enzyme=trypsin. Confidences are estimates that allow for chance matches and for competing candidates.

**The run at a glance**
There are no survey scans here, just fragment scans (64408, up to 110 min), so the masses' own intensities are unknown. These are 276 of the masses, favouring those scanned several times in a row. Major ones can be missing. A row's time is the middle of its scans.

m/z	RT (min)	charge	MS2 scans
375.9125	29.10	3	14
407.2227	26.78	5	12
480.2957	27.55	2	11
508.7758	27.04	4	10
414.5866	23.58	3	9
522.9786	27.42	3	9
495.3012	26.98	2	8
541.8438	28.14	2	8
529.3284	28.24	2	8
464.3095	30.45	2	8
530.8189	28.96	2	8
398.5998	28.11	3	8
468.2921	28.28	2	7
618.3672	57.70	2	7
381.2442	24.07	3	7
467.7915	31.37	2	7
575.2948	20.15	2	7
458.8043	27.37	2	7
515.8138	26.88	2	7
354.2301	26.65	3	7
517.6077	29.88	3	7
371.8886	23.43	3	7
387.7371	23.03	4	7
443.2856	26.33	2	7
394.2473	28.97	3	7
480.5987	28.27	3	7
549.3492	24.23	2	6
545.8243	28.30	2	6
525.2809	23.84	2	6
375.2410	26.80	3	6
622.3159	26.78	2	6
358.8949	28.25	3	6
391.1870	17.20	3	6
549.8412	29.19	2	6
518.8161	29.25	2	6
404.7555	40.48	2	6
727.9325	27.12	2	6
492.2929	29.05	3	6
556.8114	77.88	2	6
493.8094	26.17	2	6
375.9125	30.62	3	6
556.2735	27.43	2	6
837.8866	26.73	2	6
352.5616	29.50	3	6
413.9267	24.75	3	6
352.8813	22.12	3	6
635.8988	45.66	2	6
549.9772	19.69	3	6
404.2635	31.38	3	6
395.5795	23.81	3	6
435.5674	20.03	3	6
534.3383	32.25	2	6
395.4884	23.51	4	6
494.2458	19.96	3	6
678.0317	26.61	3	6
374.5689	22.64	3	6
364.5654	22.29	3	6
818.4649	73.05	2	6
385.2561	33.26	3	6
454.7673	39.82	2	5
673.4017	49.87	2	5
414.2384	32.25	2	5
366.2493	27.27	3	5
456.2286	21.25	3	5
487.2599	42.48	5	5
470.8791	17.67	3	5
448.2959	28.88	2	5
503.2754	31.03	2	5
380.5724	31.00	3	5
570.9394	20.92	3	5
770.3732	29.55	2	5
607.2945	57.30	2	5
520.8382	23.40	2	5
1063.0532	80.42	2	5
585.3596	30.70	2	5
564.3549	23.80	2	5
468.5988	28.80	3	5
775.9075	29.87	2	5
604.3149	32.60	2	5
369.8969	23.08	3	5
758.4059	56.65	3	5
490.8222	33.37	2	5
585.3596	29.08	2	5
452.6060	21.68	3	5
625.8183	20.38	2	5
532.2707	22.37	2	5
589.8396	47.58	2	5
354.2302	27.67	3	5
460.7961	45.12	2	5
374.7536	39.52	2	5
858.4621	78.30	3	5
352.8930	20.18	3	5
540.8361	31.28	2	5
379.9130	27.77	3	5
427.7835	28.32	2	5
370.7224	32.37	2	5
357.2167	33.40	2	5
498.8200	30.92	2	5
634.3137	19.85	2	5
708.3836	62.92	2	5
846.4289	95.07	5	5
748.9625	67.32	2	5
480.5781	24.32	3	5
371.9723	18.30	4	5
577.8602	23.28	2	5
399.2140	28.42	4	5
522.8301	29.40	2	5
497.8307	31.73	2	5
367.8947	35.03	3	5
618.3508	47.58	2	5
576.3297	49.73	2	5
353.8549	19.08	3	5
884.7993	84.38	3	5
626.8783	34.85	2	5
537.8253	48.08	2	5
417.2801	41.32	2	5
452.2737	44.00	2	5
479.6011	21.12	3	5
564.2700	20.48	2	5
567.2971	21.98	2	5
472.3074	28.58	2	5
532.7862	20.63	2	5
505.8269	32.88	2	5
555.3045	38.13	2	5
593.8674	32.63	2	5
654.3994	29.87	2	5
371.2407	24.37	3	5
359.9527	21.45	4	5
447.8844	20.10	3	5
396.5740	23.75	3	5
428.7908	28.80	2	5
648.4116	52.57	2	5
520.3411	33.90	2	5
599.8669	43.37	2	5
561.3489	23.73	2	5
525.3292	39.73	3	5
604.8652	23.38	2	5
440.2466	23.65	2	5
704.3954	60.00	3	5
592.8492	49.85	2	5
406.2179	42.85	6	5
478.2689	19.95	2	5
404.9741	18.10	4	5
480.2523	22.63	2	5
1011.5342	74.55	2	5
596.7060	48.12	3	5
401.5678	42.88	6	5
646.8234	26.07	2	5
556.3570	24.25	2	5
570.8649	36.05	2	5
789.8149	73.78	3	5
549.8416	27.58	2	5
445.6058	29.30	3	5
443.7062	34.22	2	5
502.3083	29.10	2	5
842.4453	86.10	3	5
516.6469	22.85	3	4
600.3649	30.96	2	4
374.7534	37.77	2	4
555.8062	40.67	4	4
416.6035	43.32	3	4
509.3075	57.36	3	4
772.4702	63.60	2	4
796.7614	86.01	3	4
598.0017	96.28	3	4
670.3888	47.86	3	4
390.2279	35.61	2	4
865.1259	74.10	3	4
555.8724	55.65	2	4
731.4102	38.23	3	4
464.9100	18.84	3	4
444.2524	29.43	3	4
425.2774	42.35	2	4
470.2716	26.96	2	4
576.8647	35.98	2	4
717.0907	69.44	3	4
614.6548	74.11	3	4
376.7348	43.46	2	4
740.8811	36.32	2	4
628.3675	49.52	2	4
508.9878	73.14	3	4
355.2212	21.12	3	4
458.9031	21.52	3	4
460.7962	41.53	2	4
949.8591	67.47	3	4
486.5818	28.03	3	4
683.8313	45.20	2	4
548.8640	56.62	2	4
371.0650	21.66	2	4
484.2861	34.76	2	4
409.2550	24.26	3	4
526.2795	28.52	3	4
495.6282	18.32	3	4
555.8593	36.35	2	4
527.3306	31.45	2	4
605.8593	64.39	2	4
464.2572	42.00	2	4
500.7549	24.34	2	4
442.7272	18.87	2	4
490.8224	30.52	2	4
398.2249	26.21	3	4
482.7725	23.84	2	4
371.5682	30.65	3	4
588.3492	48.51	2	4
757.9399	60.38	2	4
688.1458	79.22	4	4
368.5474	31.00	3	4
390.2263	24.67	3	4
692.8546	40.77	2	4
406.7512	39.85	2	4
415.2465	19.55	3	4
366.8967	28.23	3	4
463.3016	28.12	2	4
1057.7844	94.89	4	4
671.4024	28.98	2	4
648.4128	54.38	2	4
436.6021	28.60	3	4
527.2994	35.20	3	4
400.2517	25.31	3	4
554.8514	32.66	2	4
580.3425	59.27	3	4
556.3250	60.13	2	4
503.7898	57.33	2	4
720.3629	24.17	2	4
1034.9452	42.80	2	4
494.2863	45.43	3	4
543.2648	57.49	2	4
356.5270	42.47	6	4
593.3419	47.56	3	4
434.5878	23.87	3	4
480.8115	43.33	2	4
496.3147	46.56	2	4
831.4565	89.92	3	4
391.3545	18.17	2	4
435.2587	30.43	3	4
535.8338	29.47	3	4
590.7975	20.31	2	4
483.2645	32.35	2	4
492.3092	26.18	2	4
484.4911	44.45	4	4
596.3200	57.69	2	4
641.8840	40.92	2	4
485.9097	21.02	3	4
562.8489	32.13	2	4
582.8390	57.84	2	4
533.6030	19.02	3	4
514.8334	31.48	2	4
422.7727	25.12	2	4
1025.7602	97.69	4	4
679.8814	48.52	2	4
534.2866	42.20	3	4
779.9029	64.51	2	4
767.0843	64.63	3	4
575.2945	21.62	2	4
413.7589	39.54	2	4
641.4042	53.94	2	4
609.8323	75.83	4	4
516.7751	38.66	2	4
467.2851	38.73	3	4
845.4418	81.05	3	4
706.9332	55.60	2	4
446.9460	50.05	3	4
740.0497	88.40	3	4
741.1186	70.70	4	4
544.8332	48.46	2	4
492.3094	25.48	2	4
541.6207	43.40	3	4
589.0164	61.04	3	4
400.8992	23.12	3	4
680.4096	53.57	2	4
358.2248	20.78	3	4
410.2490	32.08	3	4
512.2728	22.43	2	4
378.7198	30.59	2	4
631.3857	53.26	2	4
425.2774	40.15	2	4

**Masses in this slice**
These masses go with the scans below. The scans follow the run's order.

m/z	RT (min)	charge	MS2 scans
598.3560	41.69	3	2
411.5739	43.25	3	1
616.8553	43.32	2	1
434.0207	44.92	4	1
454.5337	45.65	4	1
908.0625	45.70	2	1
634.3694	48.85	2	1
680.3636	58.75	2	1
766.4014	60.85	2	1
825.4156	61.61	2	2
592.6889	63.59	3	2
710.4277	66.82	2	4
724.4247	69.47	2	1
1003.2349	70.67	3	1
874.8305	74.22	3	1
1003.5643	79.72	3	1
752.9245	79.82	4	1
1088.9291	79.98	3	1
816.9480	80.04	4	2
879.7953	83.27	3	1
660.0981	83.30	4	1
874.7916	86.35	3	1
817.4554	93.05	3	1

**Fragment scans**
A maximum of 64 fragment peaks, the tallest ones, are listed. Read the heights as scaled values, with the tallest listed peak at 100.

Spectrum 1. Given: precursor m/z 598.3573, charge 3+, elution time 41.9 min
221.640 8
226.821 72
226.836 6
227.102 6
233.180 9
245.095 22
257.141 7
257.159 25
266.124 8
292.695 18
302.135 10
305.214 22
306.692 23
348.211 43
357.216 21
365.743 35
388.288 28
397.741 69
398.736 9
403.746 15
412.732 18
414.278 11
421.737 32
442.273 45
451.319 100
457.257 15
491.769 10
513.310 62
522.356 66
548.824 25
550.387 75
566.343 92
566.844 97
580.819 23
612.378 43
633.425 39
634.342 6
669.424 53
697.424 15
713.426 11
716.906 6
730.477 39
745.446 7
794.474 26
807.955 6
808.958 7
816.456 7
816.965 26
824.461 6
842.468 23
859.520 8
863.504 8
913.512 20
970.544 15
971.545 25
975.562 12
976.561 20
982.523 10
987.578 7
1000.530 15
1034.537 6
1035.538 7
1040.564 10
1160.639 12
Proposed peptide: VTK[+304.2071]PEAGHFAK[+304.2071]
Conf.: 99%
Fragment assignments: 266.124 internal AGH; 305.214 cleaved tag; 365.743 b4++; 403.746 y4++; 451.319 y1+; 522.356 y2+; 580.819 y8++; 633.425 b3+; 669.424 y3+; 730.477 b4+; 859.520 b5+; 863.504 y5+; 970.544 b7-NH3+; 987.578 b7+; 1160.639 y8+

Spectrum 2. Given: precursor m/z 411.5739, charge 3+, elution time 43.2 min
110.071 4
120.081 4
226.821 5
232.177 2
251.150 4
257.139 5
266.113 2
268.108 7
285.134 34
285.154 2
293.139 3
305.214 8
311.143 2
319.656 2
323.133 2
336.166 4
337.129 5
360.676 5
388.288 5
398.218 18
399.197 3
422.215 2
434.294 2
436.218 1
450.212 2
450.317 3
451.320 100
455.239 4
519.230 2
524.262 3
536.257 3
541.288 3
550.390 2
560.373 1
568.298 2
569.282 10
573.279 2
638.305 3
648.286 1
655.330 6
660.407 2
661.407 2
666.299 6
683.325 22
Proposed peptide: FHLGNNVK[+304.2071]
Conf.: 99%
Fragment assignments: 110.071 imm. H; 120.081 imm. F; 251.150 internal HL; 257.139 a2+; 285.134 b2+; 285.154 internal LGN; 305.214 cleaved tag; 398.218 b3+; 399.197 internal LGNN; 422.215 internal HLGN; 434.294 y1-NH3+; 451.320 y1+; 455.239 b4+; 541.288 a5+; 550.390 y2+; 569.282 b5+; 655.330 a6+; 666.299 b6-NH3+; 683.325 b6+

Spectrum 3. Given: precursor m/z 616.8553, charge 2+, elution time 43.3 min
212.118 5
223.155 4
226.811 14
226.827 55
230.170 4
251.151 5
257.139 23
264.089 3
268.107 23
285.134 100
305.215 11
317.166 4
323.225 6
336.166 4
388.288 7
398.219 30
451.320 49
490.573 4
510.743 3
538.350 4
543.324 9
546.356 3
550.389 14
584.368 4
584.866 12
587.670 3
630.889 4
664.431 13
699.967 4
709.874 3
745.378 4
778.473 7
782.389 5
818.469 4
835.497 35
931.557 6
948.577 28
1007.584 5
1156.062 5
The same neutral mass as scan 2, at another charge and at about the same time. Recurring here: scan 2's b2+, b3+, y1+ and y2+.
Proposed peptide: FHLGNNVK[+304.2071]
Conf.: 99%
Fragment assignments: 223.155 internal HL-CO; 251.151 internal HL; 257.139 a2+; 285.134 b2+; 305.215 cleaved tag; 398.219 b3+; 451.320 y1+; 543.324 y7++; 550.389 y2+; 664.431 y3+; 778.473 y4+; 782.389 b7+; 818.469 y5-NH3+; 835.497 y5+; 931.557 y6-NH3+; 948.577 y6+

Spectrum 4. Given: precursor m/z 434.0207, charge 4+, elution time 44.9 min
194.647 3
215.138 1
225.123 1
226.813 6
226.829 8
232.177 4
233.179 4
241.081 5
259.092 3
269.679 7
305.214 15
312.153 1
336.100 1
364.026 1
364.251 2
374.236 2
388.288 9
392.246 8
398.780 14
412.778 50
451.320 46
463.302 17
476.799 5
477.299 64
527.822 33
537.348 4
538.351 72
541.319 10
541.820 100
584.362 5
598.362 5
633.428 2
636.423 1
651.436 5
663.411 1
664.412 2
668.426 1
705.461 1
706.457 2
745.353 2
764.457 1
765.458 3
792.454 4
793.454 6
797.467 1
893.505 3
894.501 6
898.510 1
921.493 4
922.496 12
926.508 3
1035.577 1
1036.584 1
Proposed peptide: [+304.2071]-SK[+304.2071]EELSK[+304.2071]
Conf.: 95%
Fragment assignments: 241.081 internal EE-H2O; 259.092 internal EE; 269.679 y2++; 305.214 cleaved tag; 364.251 a1+; 392.246 b1+; 412.778 b2++; 451.320 y1+; 477.299 b3++; 538.351 y2+; 541.820 b4++; 598.362 b5++; 633.428 y3-H2O+; 651.436 y3+

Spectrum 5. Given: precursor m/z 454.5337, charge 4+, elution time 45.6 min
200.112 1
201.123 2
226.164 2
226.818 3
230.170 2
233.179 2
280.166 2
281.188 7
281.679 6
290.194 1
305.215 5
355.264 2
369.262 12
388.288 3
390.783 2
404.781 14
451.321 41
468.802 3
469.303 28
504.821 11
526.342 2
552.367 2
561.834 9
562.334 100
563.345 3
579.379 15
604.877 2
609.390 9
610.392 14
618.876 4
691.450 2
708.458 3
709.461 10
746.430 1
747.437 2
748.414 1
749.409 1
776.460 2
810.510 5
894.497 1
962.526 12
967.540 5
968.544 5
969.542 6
Proposed peptide: [+304.2071]-K[+304.2071]AEADIQK[+304.2071]
Conf.: 99%
Fragment assignments: 226.164 y1++; 281.679 y2-NH3++; 290.194 y2++; 305.215 cleaved tag; 369.262 b1++; 404.781 b2++; 451.321 y1+; 469.303 b3++; 504.821 b4++; 562.334 b5++; 579.379 y2+; 618.876 b6++

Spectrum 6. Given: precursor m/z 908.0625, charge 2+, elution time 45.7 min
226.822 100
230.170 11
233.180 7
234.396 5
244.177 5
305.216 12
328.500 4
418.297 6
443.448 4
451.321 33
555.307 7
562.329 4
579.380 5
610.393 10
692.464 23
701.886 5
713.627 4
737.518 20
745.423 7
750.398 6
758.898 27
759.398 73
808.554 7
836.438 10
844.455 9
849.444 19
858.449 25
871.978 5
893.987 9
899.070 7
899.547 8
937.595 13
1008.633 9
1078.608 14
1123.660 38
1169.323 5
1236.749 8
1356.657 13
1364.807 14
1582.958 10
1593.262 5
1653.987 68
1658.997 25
The same neutral mass as scan 5, at another charge and at about the same time. Shared peaks include scan 5's b5++, y1+ and y2+.
Proposed peptide: [+304.2071]-K[+304.2071]AEADIQK[+304.2071]
Conf.: 99%
Fragment assignments: 305.216 cleaved tag; 451.321 y1+; 562.329 b5++; 579.380 y2+; 692.464 y3+; 737.518 b1+; 808.554 b2+; 899.547 parent-NH3++; 937.595 b3+; 1008.633 b4+; 1078.608 y7+; 1123.660 b5+; 1236.749 b6+; 1364.807 b7+

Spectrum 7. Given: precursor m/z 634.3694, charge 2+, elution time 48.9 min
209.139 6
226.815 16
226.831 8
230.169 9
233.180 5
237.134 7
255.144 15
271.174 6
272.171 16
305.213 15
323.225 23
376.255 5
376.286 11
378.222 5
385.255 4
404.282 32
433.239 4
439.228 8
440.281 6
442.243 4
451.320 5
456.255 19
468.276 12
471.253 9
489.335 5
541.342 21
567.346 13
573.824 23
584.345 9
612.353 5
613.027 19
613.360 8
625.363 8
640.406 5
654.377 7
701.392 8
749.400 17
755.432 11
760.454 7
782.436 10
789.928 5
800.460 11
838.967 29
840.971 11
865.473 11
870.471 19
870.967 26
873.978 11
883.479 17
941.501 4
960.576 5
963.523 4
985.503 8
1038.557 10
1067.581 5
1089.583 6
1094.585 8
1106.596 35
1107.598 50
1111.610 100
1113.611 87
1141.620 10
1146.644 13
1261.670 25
Proposed peptide: [+304.2071]-YVSQTIPR
Conf.: 90%
Fragment assignments: 255.144 y2-NH3+; 272.171 y2+; 305.213 cleaved tag; 385.255 y3+; 440.281 a1+; 468.276 b1+; 567.346 b2+; 625.363 parent-H2O++; 654.377 b3+; 701.392 y6+; 782.436 b4+; 800.460 y7+; 865.473 b5-H2O+; 883.479 b5+

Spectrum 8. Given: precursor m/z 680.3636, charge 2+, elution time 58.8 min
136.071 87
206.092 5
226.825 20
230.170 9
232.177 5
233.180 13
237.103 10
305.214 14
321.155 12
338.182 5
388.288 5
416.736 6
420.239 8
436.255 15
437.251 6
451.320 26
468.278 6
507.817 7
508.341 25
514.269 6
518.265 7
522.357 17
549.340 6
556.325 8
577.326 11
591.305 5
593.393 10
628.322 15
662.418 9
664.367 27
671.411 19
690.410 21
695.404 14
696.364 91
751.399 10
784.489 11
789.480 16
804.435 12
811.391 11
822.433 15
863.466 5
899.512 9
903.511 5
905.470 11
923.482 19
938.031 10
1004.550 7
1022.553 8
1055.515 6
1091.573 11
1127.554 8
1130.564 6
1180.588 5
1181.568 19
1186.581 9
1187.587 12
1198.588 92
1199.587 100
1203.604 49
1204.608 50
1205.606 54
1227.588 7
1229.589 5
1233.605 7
Proposed peptide: [+304.2071]-MLDSATVYR
Conf.: 99%
Fragment assignments: 305.214 cleaved tag; 321.155 y2-NH3+; 338.182 y2+; 436.255 b1+; 437.251 y3+; 549.340 b2+; 664.367 b3+; 696.364 y6+; 751.399 b4+; 811.391 y7+; 822.433 b5+; 905.470 b6-H2O+; 923.482 b6+; 1004.550 b7-H2O+; 1022.553 b7+

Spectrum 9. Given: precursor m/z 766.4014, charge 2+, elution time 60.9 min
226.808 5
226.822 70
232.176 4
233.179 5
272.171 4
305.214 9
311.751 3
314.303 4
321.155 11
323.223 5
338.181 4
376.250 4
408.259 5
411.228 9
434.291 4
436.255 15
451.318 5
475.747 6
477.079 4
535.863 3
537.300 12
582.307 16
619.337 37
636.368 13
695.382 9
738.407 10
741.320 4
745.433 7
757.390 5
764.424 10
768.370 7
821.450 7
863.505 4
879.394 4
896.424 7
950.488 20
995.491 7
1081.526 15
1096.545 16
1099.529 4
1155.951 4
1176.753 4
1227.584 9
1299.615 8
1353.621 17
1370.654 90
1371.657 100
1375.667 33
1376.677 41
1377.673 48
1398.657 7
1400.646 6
Proposed peptide: [+304.2071]-MTVQGEMIYR
Conf.: 99%
Fragment assignments: 305.214 cleaved tag; 321.155 y2-NH3+; 338.181 y2+; 408.259 a1+; 436.255 b1+; 537.300 b2+; 582.307 y4+; 636.368 b3+; 757.390 parent-H2O++; 764.424 b4+; 768.370 y6+; 821.450 b5+; 879.394 y7-NH3+; 896.424 y7+; 950.488 b6+; 995.491 y8+; 1081.526 b7+; 1096.545 y9+

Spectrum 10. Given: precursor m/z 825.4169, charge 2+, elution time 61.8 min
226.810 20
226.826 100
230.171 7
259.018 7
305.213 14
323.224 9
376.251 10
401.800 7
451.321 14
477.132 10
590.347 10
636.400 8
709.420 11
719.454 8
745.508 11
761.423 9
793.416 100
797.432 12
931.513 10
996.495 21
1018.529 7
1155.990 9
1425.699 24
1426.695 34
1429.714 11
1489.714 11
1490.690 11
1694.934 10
Proposed peptide: not identified

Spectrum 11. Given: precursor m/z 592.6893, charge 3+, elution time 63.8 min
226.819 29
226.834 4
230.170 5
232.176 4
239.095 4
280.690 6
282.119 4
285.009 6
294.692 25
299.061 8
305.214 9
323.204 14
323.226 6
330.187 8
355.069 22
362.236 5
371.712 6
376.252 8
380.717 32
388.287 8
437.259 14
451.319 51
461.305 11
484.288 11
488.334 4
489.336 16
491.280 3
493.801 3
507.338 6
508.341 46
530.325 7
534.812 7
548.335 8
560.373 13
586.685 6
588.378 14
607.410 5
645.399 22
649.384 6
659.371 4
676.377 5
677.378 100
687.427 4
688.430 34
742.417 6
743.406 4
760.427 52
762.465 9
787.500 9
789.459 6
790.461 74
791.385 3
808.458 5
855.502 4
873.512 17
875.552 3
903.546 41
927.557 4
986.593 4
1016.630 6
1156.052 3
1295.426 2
Proposed peptide: [+304.2071]-GVSEILIN[+0.9840]GHK[+304.2071]
Conf.: 99%
Fragment assignments: 294.692 y2++; 305.214 cleaved tag; 323.204 y3++; 362.236 b1+; 380.717 y4++; 437.259 y5++; 451.319 y1+; 461.305 b2+; 493.801 y6++; 530.325 b3-H2O+; 548.335 b3+; 586.685 parent-H2O+++; 588.378 y2+; 645.399 y3+; 649.384 a4+; 659.371 b4-H2O+; 677.378 b4+; 742.417 y4-H2O+; 743.406 y4-NH3+; 760.427 y4+; 762.465 a5+; 790.461 b5+; 873.512 y5+; 875.552 a6+; 903.546 b6+; 986.593 y6+; 1016.630 b7+

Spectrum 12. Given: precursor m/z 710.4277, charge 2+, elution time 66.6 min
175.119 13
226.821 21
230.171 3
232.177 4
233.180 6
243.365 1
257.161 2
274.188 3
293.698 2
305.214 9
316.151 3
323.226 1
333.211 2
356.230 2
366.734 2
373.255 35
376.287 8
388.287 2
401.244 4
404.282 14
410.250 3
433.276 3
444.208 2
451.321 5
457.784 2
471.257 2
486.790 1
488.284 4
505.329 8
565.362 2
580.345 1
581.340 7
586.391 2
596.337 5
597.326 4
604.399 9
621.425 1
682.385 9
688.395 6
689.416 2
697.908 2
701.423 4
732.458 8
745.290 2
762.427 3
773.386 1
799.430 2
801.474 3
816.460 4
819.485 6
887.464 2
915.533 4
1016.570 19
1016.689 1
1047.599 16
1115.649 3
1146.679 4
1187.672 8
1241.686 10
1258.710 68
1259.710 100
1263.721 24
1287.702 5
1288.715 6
Proposed peptide: [+304.2071]-VTVQSLDVVR
Conf.: 99%
Fragment assignments: 175.119 y1+; 257.161 y2-NH3+; 274.188 y2+; 305.214 cleaved tag; 316.151 internal SLD; 356.230 y3-NH3+; 373.255 y3+; 376.287 a1+; 404.282 b1+; 444.208 internal QSLD; 471.257 y4-NH3+; 488.284 y4+; 505.329 b2+; 586.391 b3-H2O+; 604.399 b3+; 688.395 y6+; 701.423 parent-H2O++; 732.458 b4+; 799.430 y7-NH3+; 801.474 b5-H2O+; 816.460 y7+; 819.485 b5+; 915.533 y8+; 1016.570 y9+; 1047.599 b7+; 1146.679 b8+

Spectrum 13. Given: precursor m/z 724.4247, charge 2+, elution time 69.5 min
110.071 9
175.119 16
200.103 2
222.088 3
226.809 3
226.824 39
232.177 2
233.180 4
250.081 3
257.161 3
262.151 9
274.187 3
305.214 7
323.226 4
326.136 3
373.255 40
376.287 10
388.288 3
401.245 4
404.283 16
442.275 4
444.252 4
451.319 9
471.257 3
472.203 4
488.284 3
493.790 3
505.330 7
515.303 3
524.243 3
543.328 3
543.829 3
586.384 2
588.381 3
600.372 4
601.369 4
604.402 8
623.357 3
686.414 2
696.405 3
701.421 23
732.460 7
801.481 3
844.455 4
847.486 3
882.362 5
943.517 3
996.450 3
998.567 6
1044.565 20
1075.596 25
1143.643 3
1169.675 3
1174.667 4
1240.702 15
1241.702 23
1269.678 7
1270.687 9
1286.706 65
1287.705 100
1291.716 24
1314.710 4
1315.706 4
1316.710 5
Against scan 12, the neutral mass is about 27.99 Da heavier. Shared peaks include that scan's b1+, b2+, b3+, b4+, y1+, y2+, y3+ and y4+. Moved by the same mass: scan 12's b5+ to 847.486, b7+ to 1075.596, b8+ to 1174.667, y7+ to 844.455, y8+ to 943.517.
Proposed peptide: [+304.2071]-VTVQS[+27.9949]LDVVR
Conf.: 90%
Fragment assignments: 175.119 y1+; 257.161 y2-NH3+; 274.187 y2+; 305.214 cleaved tag; 373.255 y3+; 376.287 a1+; 404.283 b1+; 471.257 y4-NH3+; 472.203 internal QS[+27.9949]LD; 488.284 y4+; 505.330 b2+; 586.384 b3-H2O+; 601.369 y5+; 604.402 b3+; 732.460 b4+; 844.455 y7+; 847.486 b5+; 943.517 y8+; 1044.565 y9+; 1075.596 b7+; 1174.667 b8+

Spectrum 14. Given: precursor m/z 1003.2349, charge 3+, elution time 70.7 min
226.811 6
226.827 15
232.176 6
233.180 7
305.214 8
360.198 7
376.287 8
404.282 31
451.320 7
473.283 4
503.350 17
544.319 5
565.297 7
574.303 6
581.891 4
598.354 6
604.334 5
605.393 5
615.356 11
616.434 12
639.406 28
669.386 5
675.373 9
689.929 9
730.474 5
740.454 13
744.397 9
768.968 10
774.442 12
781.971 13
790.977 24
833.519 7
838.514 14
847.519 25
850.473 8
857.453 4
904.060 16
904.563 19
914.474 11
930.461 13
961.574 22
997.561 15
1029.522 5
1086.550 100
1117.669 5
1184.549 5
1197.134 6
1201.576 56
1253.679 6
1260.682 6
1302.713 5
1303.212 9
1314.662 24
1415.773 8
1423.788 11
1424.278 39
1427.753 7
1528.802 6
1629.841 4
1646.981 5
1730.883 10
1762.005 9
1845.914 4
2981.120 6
Proposed peptide: [+304.2071]-VVINK[+304.2071]DTTTIIDGVGEEAAIQGR
Conf.: 99%
Fragment assignments: 305.214 cleaved tag; 360.198 y3+; 376.287 a1+; 404.282 b1+; 473.283 y4+; 503.350 b2+; 544.319 y5+; 581.891 b5++; 615.356 y6+; 616.434 b3+; 639.406 b6++; 689.929 b7++; 730.474 b4+; 740.454 b8++; 744.397 y7+; 781.971 b9-H2O++; 790.977 b9++; 838.514 b10-H2O++; 847.519 b10++; 904.060 b11++; 904.563 b11++ isotope; 930.461 y9+; 961.574 b12++; 997.561 parent-NH3+++; 1029.522 y10+; 1086.550 y11+; 1184.549 y12-NH3+; 1201.576 y12+; 1302.713 y22++; 1303.212 y22++ isotope; 1314.662 y13+; 1427.753 y14+; 1528.802 y15+; 1629.841 y16+; 1730.883 y17+; 1845.914 y18+
Likely also present: [+304.2071]-NGQAVGTNTIGSSEAC[+57.0215]MLGGMAM[+15.9949]K[+304.2071] [z=3] - 451.320 y1+; 598.354 y2+; 604.334 b3+; 669.386 y3+; 675.373 b4+; 774.442 b5+; 857.453 y5+; 914.474 y6+; 1260.682 b10+

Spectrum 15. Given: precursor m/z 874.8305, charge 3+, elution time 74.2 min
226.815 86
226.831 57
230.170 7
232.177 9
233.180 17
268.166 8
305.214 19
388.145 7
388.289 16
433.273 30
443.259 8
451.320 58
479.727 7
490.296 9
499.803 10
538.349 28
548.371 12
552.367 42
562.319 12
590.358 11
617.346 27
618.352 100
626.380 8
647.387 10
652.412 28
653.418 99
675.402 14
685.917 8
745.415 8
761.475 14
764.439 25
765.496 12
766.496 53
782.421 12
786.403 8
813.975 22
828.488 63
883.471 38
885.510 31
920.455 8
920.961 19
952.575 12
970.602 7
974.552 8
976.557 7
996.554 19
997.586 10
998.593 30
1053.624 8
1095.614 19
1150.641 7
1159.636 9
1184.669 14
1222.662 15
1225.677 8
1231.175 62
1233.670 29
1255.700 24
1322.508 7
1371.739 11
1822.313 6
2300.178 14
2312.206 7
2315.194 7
Proposed peptide: [+304.2071]-QEIGSK[+304.2071]FEVLTEDSK[+304.2071]
Conf.: 99%
Fragment assignments: 305.214 cleaved tag; 433.273 b1+; 451.320 y1+; 538.349 y2+; 562.319 b2+; 626.380 b6++; 675.402 b3+; 764.439 b8++; 782.421 y4+; 813.975 b9++; 883.471 y5+; 974.552 y12++; 976.557 b12-H2O++; 996.554 y6+; 1095.614 y7+; 1371.739 y9+

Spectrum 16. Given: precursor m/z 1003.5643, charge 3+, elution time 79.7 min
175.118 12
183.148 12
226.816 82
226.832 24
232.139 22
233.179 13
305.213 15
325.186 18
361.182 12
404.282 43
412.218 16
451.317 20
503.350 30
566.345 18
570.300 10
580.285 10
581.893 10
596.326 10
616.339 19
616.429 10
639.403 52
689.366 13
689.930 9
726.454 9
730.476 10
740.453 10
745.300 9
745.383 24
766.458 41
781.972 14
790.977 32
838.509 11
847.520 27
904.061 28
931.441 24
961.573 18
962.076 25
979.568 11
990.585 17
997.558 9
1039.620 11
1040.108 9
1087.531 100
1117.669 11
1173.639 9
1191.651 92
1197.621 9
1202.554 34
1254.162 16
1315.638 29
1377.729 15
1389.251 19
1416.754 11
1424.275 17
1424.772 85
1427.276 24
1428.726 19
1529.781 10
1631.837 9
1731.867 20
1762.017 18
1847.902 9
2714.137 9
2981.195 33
Compared with scan 14, the neutral mass is about 0.99 Da heavier. Shared peaks include scan 14's b5++, b6++, b7++, b8++, b9++, b10++, b11++ and b12++. Moved by the same mass: that scan's y3+ to 361.182, y6+ to 616.339, y7+ to 745.383, y9+ to 931.441, y11+ to 1087.531.
Proposed peptide: [+304.2071]-VVINK[+304.2071]DTTTIIDGVGEEAAIQ[+0.9840]GR
Conf.: 99%
Fragment assignments: 175.118 y1+; 232.139 y2+; 305.213 cleaved tag; 361.182 y3+; 404.282 b1+; 503.350 b2+; 581.893 b5++; 616.339 y6+; 616.429 b3+; 639.403 b6++; 689.930 b7++; 730.476 b4+; 740.453 b8++; 745.383 y7+; 781.972 b9-H2O++; 790.977 b9++; 838.509 b10-H2O++; 847.520 b10++; 904.061 b11++; 931.441 y9+; 961.573 b12++; 962.076 b12++ isotope; 997.558 parent-H2O+++; 1039.620 b14++; 1087.531 y11+; 1202.554 y12+; 1315.638 y13+; 1428.726 y14+; 1529.781 y15+; 1731.867 y17+

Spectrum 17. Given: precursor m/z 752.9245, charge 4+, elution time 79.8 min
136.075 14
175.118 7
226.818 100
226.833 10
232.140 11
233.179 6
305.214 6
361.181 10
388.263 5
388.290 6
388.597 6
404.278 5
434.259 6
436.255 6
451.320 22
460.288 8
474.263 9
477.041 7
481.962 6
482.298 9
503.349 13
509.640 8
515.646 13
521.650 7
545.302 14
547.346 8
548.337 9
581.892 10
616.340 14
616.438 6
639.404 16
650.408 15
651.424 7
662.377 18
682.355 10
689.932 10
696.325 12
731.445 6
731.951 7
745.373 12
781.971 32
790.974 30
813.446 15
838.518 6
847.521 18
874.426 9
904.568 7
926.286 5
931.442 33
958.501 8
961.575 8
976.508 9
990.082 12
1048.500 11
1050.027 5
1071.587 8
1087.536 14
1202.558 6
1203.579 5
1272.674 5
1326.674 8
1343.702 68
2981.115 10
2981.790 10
The same neutral mass as scan 16, in a different charge state and at about the same time. Recurring here: scan 16's y1+, y2+, y3+, y6+, y7+, y9+, y11+ and y12+.
Proposed peptide: [+304.2071]-VVINK[+304.2071]DTTTIIDGVGEEAAIQ[+0.9840]GR
Conf.: 99%
Fragment assignments: 175.118 y1+; 232.140 y2+; 305.214 cleaved tag; 361.181 y3+; 404.278 b1+; 474.263 y4+; 503.349 b2+; 545.302 y5+; 581.892 b5++; 616.340 y6+; 616.438 b3+; 639.404 b6++; 662.377 internal NK[+304.2071]D; 689.932 b7++; 731.445 b8-H2O++; 731.951 b8-H2O++ isotope; 745.373 y7+; 781.971 b9-H2O++; 790.974 b9++; 838.518 b10-H2O++; 847.521 b10++; 874.426 y8+; 931.442 y9+; 961.575 b12++; 990.082 b13++; 1087.536 y11+; 1202.558 y12+

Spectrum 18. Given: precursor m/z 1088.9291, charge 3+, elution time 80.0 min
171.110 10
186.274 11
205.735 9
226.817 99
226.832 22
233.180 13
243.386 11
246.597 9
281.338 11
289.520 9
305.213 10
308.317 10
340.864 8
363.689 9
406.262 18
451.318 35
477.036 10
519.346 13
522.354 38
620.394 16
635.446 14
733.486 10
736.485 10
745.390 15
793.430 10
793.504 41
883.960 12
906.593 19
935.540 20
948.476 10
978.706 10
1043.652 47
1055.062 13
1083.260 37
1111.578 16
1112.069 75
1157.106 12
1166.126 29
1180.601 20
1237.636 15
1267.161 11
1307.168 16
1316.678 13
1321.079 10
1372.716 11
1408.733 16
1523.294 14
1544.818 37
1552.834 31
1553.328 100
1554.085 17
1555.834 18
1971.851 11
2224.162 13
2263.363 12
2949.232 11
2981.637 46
Proposed peptide: [+304.2071]-TLTISDNGVGMTRDEVIDHLGTIAK[+304.2071]
Conf.: 99%
Fragment assignments: 305.213 cleaved tag; 406.262 b1+; 451.318 y1+; 519.346 b2+; 522.354 y2+; 620.394 b3+; 635.446 y3+; 733.486 b4+; 736.485 y4+; 793.504 y5+; 906.593 y6+; 935.540 b6+; 1043.652 y7+; 1083.260 parent-NH3+++; 1111.578 b18++; 1157.106 y19-NH3++; 1307.168 b22-NH3++

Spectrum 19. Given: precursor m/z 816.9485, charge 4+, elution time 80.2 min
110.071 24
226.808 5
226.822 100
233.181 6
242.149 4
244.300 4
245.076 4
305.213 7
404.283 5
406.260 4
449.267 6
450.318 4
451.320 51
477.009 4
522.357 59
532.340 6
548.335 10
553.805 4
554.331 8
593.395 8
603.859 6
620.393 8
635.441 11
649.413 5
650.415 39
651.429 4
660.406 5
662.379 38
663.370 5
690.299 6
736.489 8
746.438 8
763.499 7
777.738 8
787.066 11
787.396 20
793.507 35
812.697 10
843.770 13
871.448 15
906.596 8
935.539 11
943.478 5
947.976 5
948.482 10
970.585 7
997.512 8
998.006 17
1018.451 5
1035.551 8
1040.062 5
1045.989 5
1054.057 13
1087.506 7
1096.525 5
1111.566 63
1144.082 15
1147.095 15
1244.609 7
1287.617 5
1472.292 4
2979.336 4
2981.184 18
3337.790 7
The same neutral mass as scan 18, in a different charge state and at about the same time. The peaks in common include scan 18's b6+, b18++, y1+, y2+, y3+, y4+, y5+ and y6+.
Proposed peptide: [+304.2071]-TLTISDNGVGMTRDEVIDHLGTIAK[+304.2071]
Conf.: 99%
Fragment assignments: 110.071 imm. H; 245.076 internal DE; 305.213 cleaved tag; 406.260 b1+; 451.320 y1+; 522.357 y2+; 620.393 b3+; 635.441 y3+; 736.489 y4+; 787.066 b19+++; 787.396 b19+++ isotope; 793.507 y5+; 812.697 parent-NH3++++; 843.770 b21+++; 906.596 y6+; 935.539 b6+; 947.976 b15++; 948.482 b15++ isotope; 997.512 b16++; 998.006 b16++ isotope; 1054.057 b17++; 1111.566 b18++

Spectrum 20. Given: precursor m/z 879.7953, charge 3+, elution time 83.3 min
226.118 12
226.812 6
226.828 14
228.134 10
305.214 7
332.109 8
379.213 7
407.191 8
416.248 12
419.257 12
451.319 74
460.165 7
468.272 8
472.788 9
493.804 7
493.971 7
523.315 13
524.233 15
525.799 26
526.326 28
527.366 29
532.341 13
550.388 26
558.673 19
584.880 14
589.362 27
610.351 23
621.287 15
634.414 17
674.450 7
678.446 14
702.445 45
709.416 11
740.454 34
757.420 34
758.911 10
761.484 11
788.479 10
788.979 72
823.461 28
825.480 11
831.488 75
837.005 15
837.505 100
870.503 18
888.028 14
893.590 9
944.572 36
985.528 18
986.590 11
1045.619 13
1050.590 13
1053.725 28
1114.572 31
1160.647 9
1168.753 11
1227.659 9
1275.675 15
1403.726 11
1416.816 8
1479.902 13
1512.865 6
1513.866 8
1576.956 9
Proposed peptide: [+304.2071]-GTFFLDEIGDTSPQM[+15.9949]QVK[+304.2071]
Conf.: 99%
Fragment assignments: 305.214 cleaved tag; 451.319 y1+; 493.804 y6-CH4SO++; 525.799 y6++; 550.388 y2+; 610.351 b3+; 678.446 y3+; 757.420 b4+; 761.484 y4-CH4SO+; 825.480 y4+; 870.503 b5+; 985.528 b6+; 986.590 y6-CH4SO+; 1050.590 y6+; 1114.572 b7+; 1227.659 b8+

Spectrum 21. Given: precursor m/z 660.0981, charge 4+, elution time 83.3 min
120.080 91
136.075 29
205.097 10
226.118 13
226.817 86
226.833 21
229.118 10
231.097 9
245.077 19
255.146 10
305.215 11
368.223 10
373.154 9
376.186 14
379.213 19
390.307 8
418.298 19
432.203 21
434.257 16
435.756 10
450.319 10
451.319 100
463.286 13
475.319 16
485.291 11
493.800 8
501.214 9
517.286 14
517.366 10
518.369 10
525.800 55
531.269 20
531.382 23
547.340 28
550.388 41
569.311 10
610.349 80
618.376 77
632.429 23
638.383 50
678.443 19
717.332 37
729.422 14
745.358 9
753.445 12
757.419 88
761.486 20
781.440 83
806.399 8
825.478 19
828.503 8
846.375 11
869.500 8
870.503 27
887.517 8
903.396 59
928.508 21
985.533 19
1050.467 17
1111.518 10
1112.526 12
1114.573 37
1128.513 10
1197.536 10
Same neutral mass as scan 20, in a different charge state and at about the same time. Recurring here: that scan's b5+, b6+, b7+, y1+, y2+, y3+, y4+ and y6++.
Proposed peptide: [+304.2071]-GTFFLDEIGDTSPQM[+15.9949]QVK[+304.2071]
Conf.: 99%
Fragment assignments: 120.080 imm. F; 305.215 cleaved tag; 373.154 internal PQM[+15.9949]; 376.186 internal FLD; 451.319 y1+; 463.286 b2+; 493.800 y6-CH4SO++; 501.214 internal PQM[+15.9949]Q; 517.286 y6-NH3++; 525.800 y6++; 550.388 y2+; 569.311 y7++; 610.349 b3+; 678.443 y3+; 729.422 a4+; 757.419 b4+; 761.486 y4-CH4SO+; 825.478 y4+; 870.503 b5+; 985.533 b6+; 1114.573 b7+
Likely also present: [+304.2071]-EIAYFFGEGEVC[+57.0215]PR [z=3] - 432.203 y3+; 531.269 y4+; 547.340 b2+; 618.376 b3+; 717.332 y6+; 781.440 b4+; 846.375 y7+; 903.396 y8+; 928.508 b5+; 1050.467 y9+; 1197.536 y10+

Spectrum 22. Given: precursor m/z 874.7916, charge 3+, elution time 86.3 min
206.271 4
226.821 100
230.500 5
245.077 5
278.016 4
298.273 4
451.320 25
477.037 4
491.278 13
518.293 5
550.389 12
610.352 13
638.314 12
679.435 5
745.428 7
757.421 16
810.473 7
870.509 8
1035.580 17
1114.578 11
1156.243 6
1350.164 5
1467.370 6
Against scan 21, this peptide measures about 15.01 Da lighter. Recurring here: that scan's b3+, b4+, b5+, b7+, y1+ and y2+. Moved by the same mass, divided by the ion's charge: scan 21's y4+ to 810.473, y6++ to 518.293.
Proposed peptide: [+304.2071]-GTFFLDEIGDTSPQMQ[+0.9840]VK[+304.2071]
Conf.: 98%
Fragment assignments: 245.077 internal DE; 451.320 y1+; 518.293 y6++; 550.389 y2+; 610.352 b3+; 679.435 y3+; 757.421 b4+; 810.473 y4+; 870.509 b5+; 1035.580 y6+; 1114.578 b7+

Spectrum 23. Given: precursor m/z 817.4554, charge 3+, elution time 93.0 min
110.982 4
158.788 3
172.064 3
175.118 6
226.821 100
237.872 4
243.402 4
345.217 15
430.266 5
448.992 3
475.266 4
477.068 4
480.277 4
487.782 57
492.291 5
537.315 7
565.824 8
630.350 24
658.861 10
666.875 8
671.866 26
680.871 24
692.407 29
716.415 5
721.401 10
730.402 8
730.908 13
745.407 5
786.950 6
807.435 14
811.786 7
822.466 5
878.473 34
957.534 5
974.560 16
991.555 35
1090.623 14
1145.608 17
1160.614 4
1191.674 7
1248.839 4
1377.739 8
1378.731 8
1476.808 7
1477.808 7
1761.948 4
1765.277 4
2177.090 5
Proposed peptide: [+304.2071]-RIDVADVGETVLADTVGFIR
Conf.: 99%
Fragment assignments: 175.118 y1+; 345.217 b3++; 430.266 b5++; 475.266 y4-NH3+; 487.782 b6++; 492.291 y4+; 537.315 b7++; 565.824 b8++; 630.350 b9++; 671.866 b10-H2O++; 680.871 b10++; 692.407 y6+; 721.401 b11-H2O++; 730.402 b11++; 730.908 b11++ isotope; 786.950 b12++; 807.435 y7+; 811.786 parent-NH3+++; 822.466 b13++; 878.473 y8+; 957.534 b6-NH3+; 974.560 b6+; 991.555 y9+; 1090.623 y10+; 1191.674 y11+; 1377.739 y13+; 1378.731 y13+ isotope; 1476.808 y14+; 1477.808 y14+ isotope; 1761.948 y17+

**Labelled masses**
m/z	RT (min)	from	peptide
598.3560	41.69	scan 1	VTK[+304.2071]PEAGHFAK[+304.2071]
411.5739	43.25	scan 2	FHLGNNVK[+304.2071]
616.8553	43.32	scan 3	FHLGNNVK[+304.2071]
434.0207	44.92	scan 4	[+304.2071]-SK[+304.2071]EELSK[+304.2071]
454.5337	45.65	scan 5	[+304.2071]-K[+304.2071]AEADIQK[+304.2071]
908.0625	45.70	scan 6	[+304.2071]-K[+304.2071]AEADIQK[+304.2071]
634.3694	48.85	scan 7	[+304.2071]-YVSQTIPR
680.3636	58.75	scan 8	[+304.2071]-MLDSATVYR
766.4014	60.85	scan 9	[+304.2071]-MTVQGEMIYR
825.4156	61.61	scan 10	unassigned
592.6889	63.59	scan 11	[+304.2071]-GVSEILIN[+0.9840]GHK[+304.2071]
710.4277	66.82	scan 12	[+304.2071]-VTVQSLDVVR
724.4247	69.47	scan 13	[+304.2071]-VTVQS[+27.9949]LDVVR
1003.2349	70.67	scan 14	[+304.2071]-VVINK[+304.2071]DTTTIIDGVGEEAAIQGR
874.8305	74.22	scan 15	[+304.2071]-QEIGSK[+304.2071]FEVLTEDSK[+304.2071]
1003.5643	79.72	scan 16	[+304.2071]-VVINK[+304.2071]DTTTIIDGVGEEAAIQ[+0.9840]GR
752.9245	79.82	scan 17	[+304.2071]-VVINK[+304.2071]DTTTIIDGVGEEAAIQ[+0.9840]GR
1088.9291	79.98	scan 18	[+304.2071]-TLTISDNGVGMTRDEVIDHLGTIAK[+304.2071]
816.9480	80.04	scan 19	[+304.2071]-TLTISDNGVGMTRDEVIDHLGTIAK[+304.2071]
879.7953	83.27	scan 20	[+304.2071]-GTFFLDEIGDTSPQM[+15.9949]QVK[+304.2071]
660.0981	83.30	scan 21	[+304.2071]-GTFFLDEIGDTSPQM[+15.9949]QVK[+304.2071]
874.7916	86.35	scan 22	[+304.2071]-GTFFLDEIGDTSPQMQ[+0.9840]VK[+304.2071]
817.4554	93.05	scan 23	[+304.2071]-RIDVADVGETVLADTVGFIR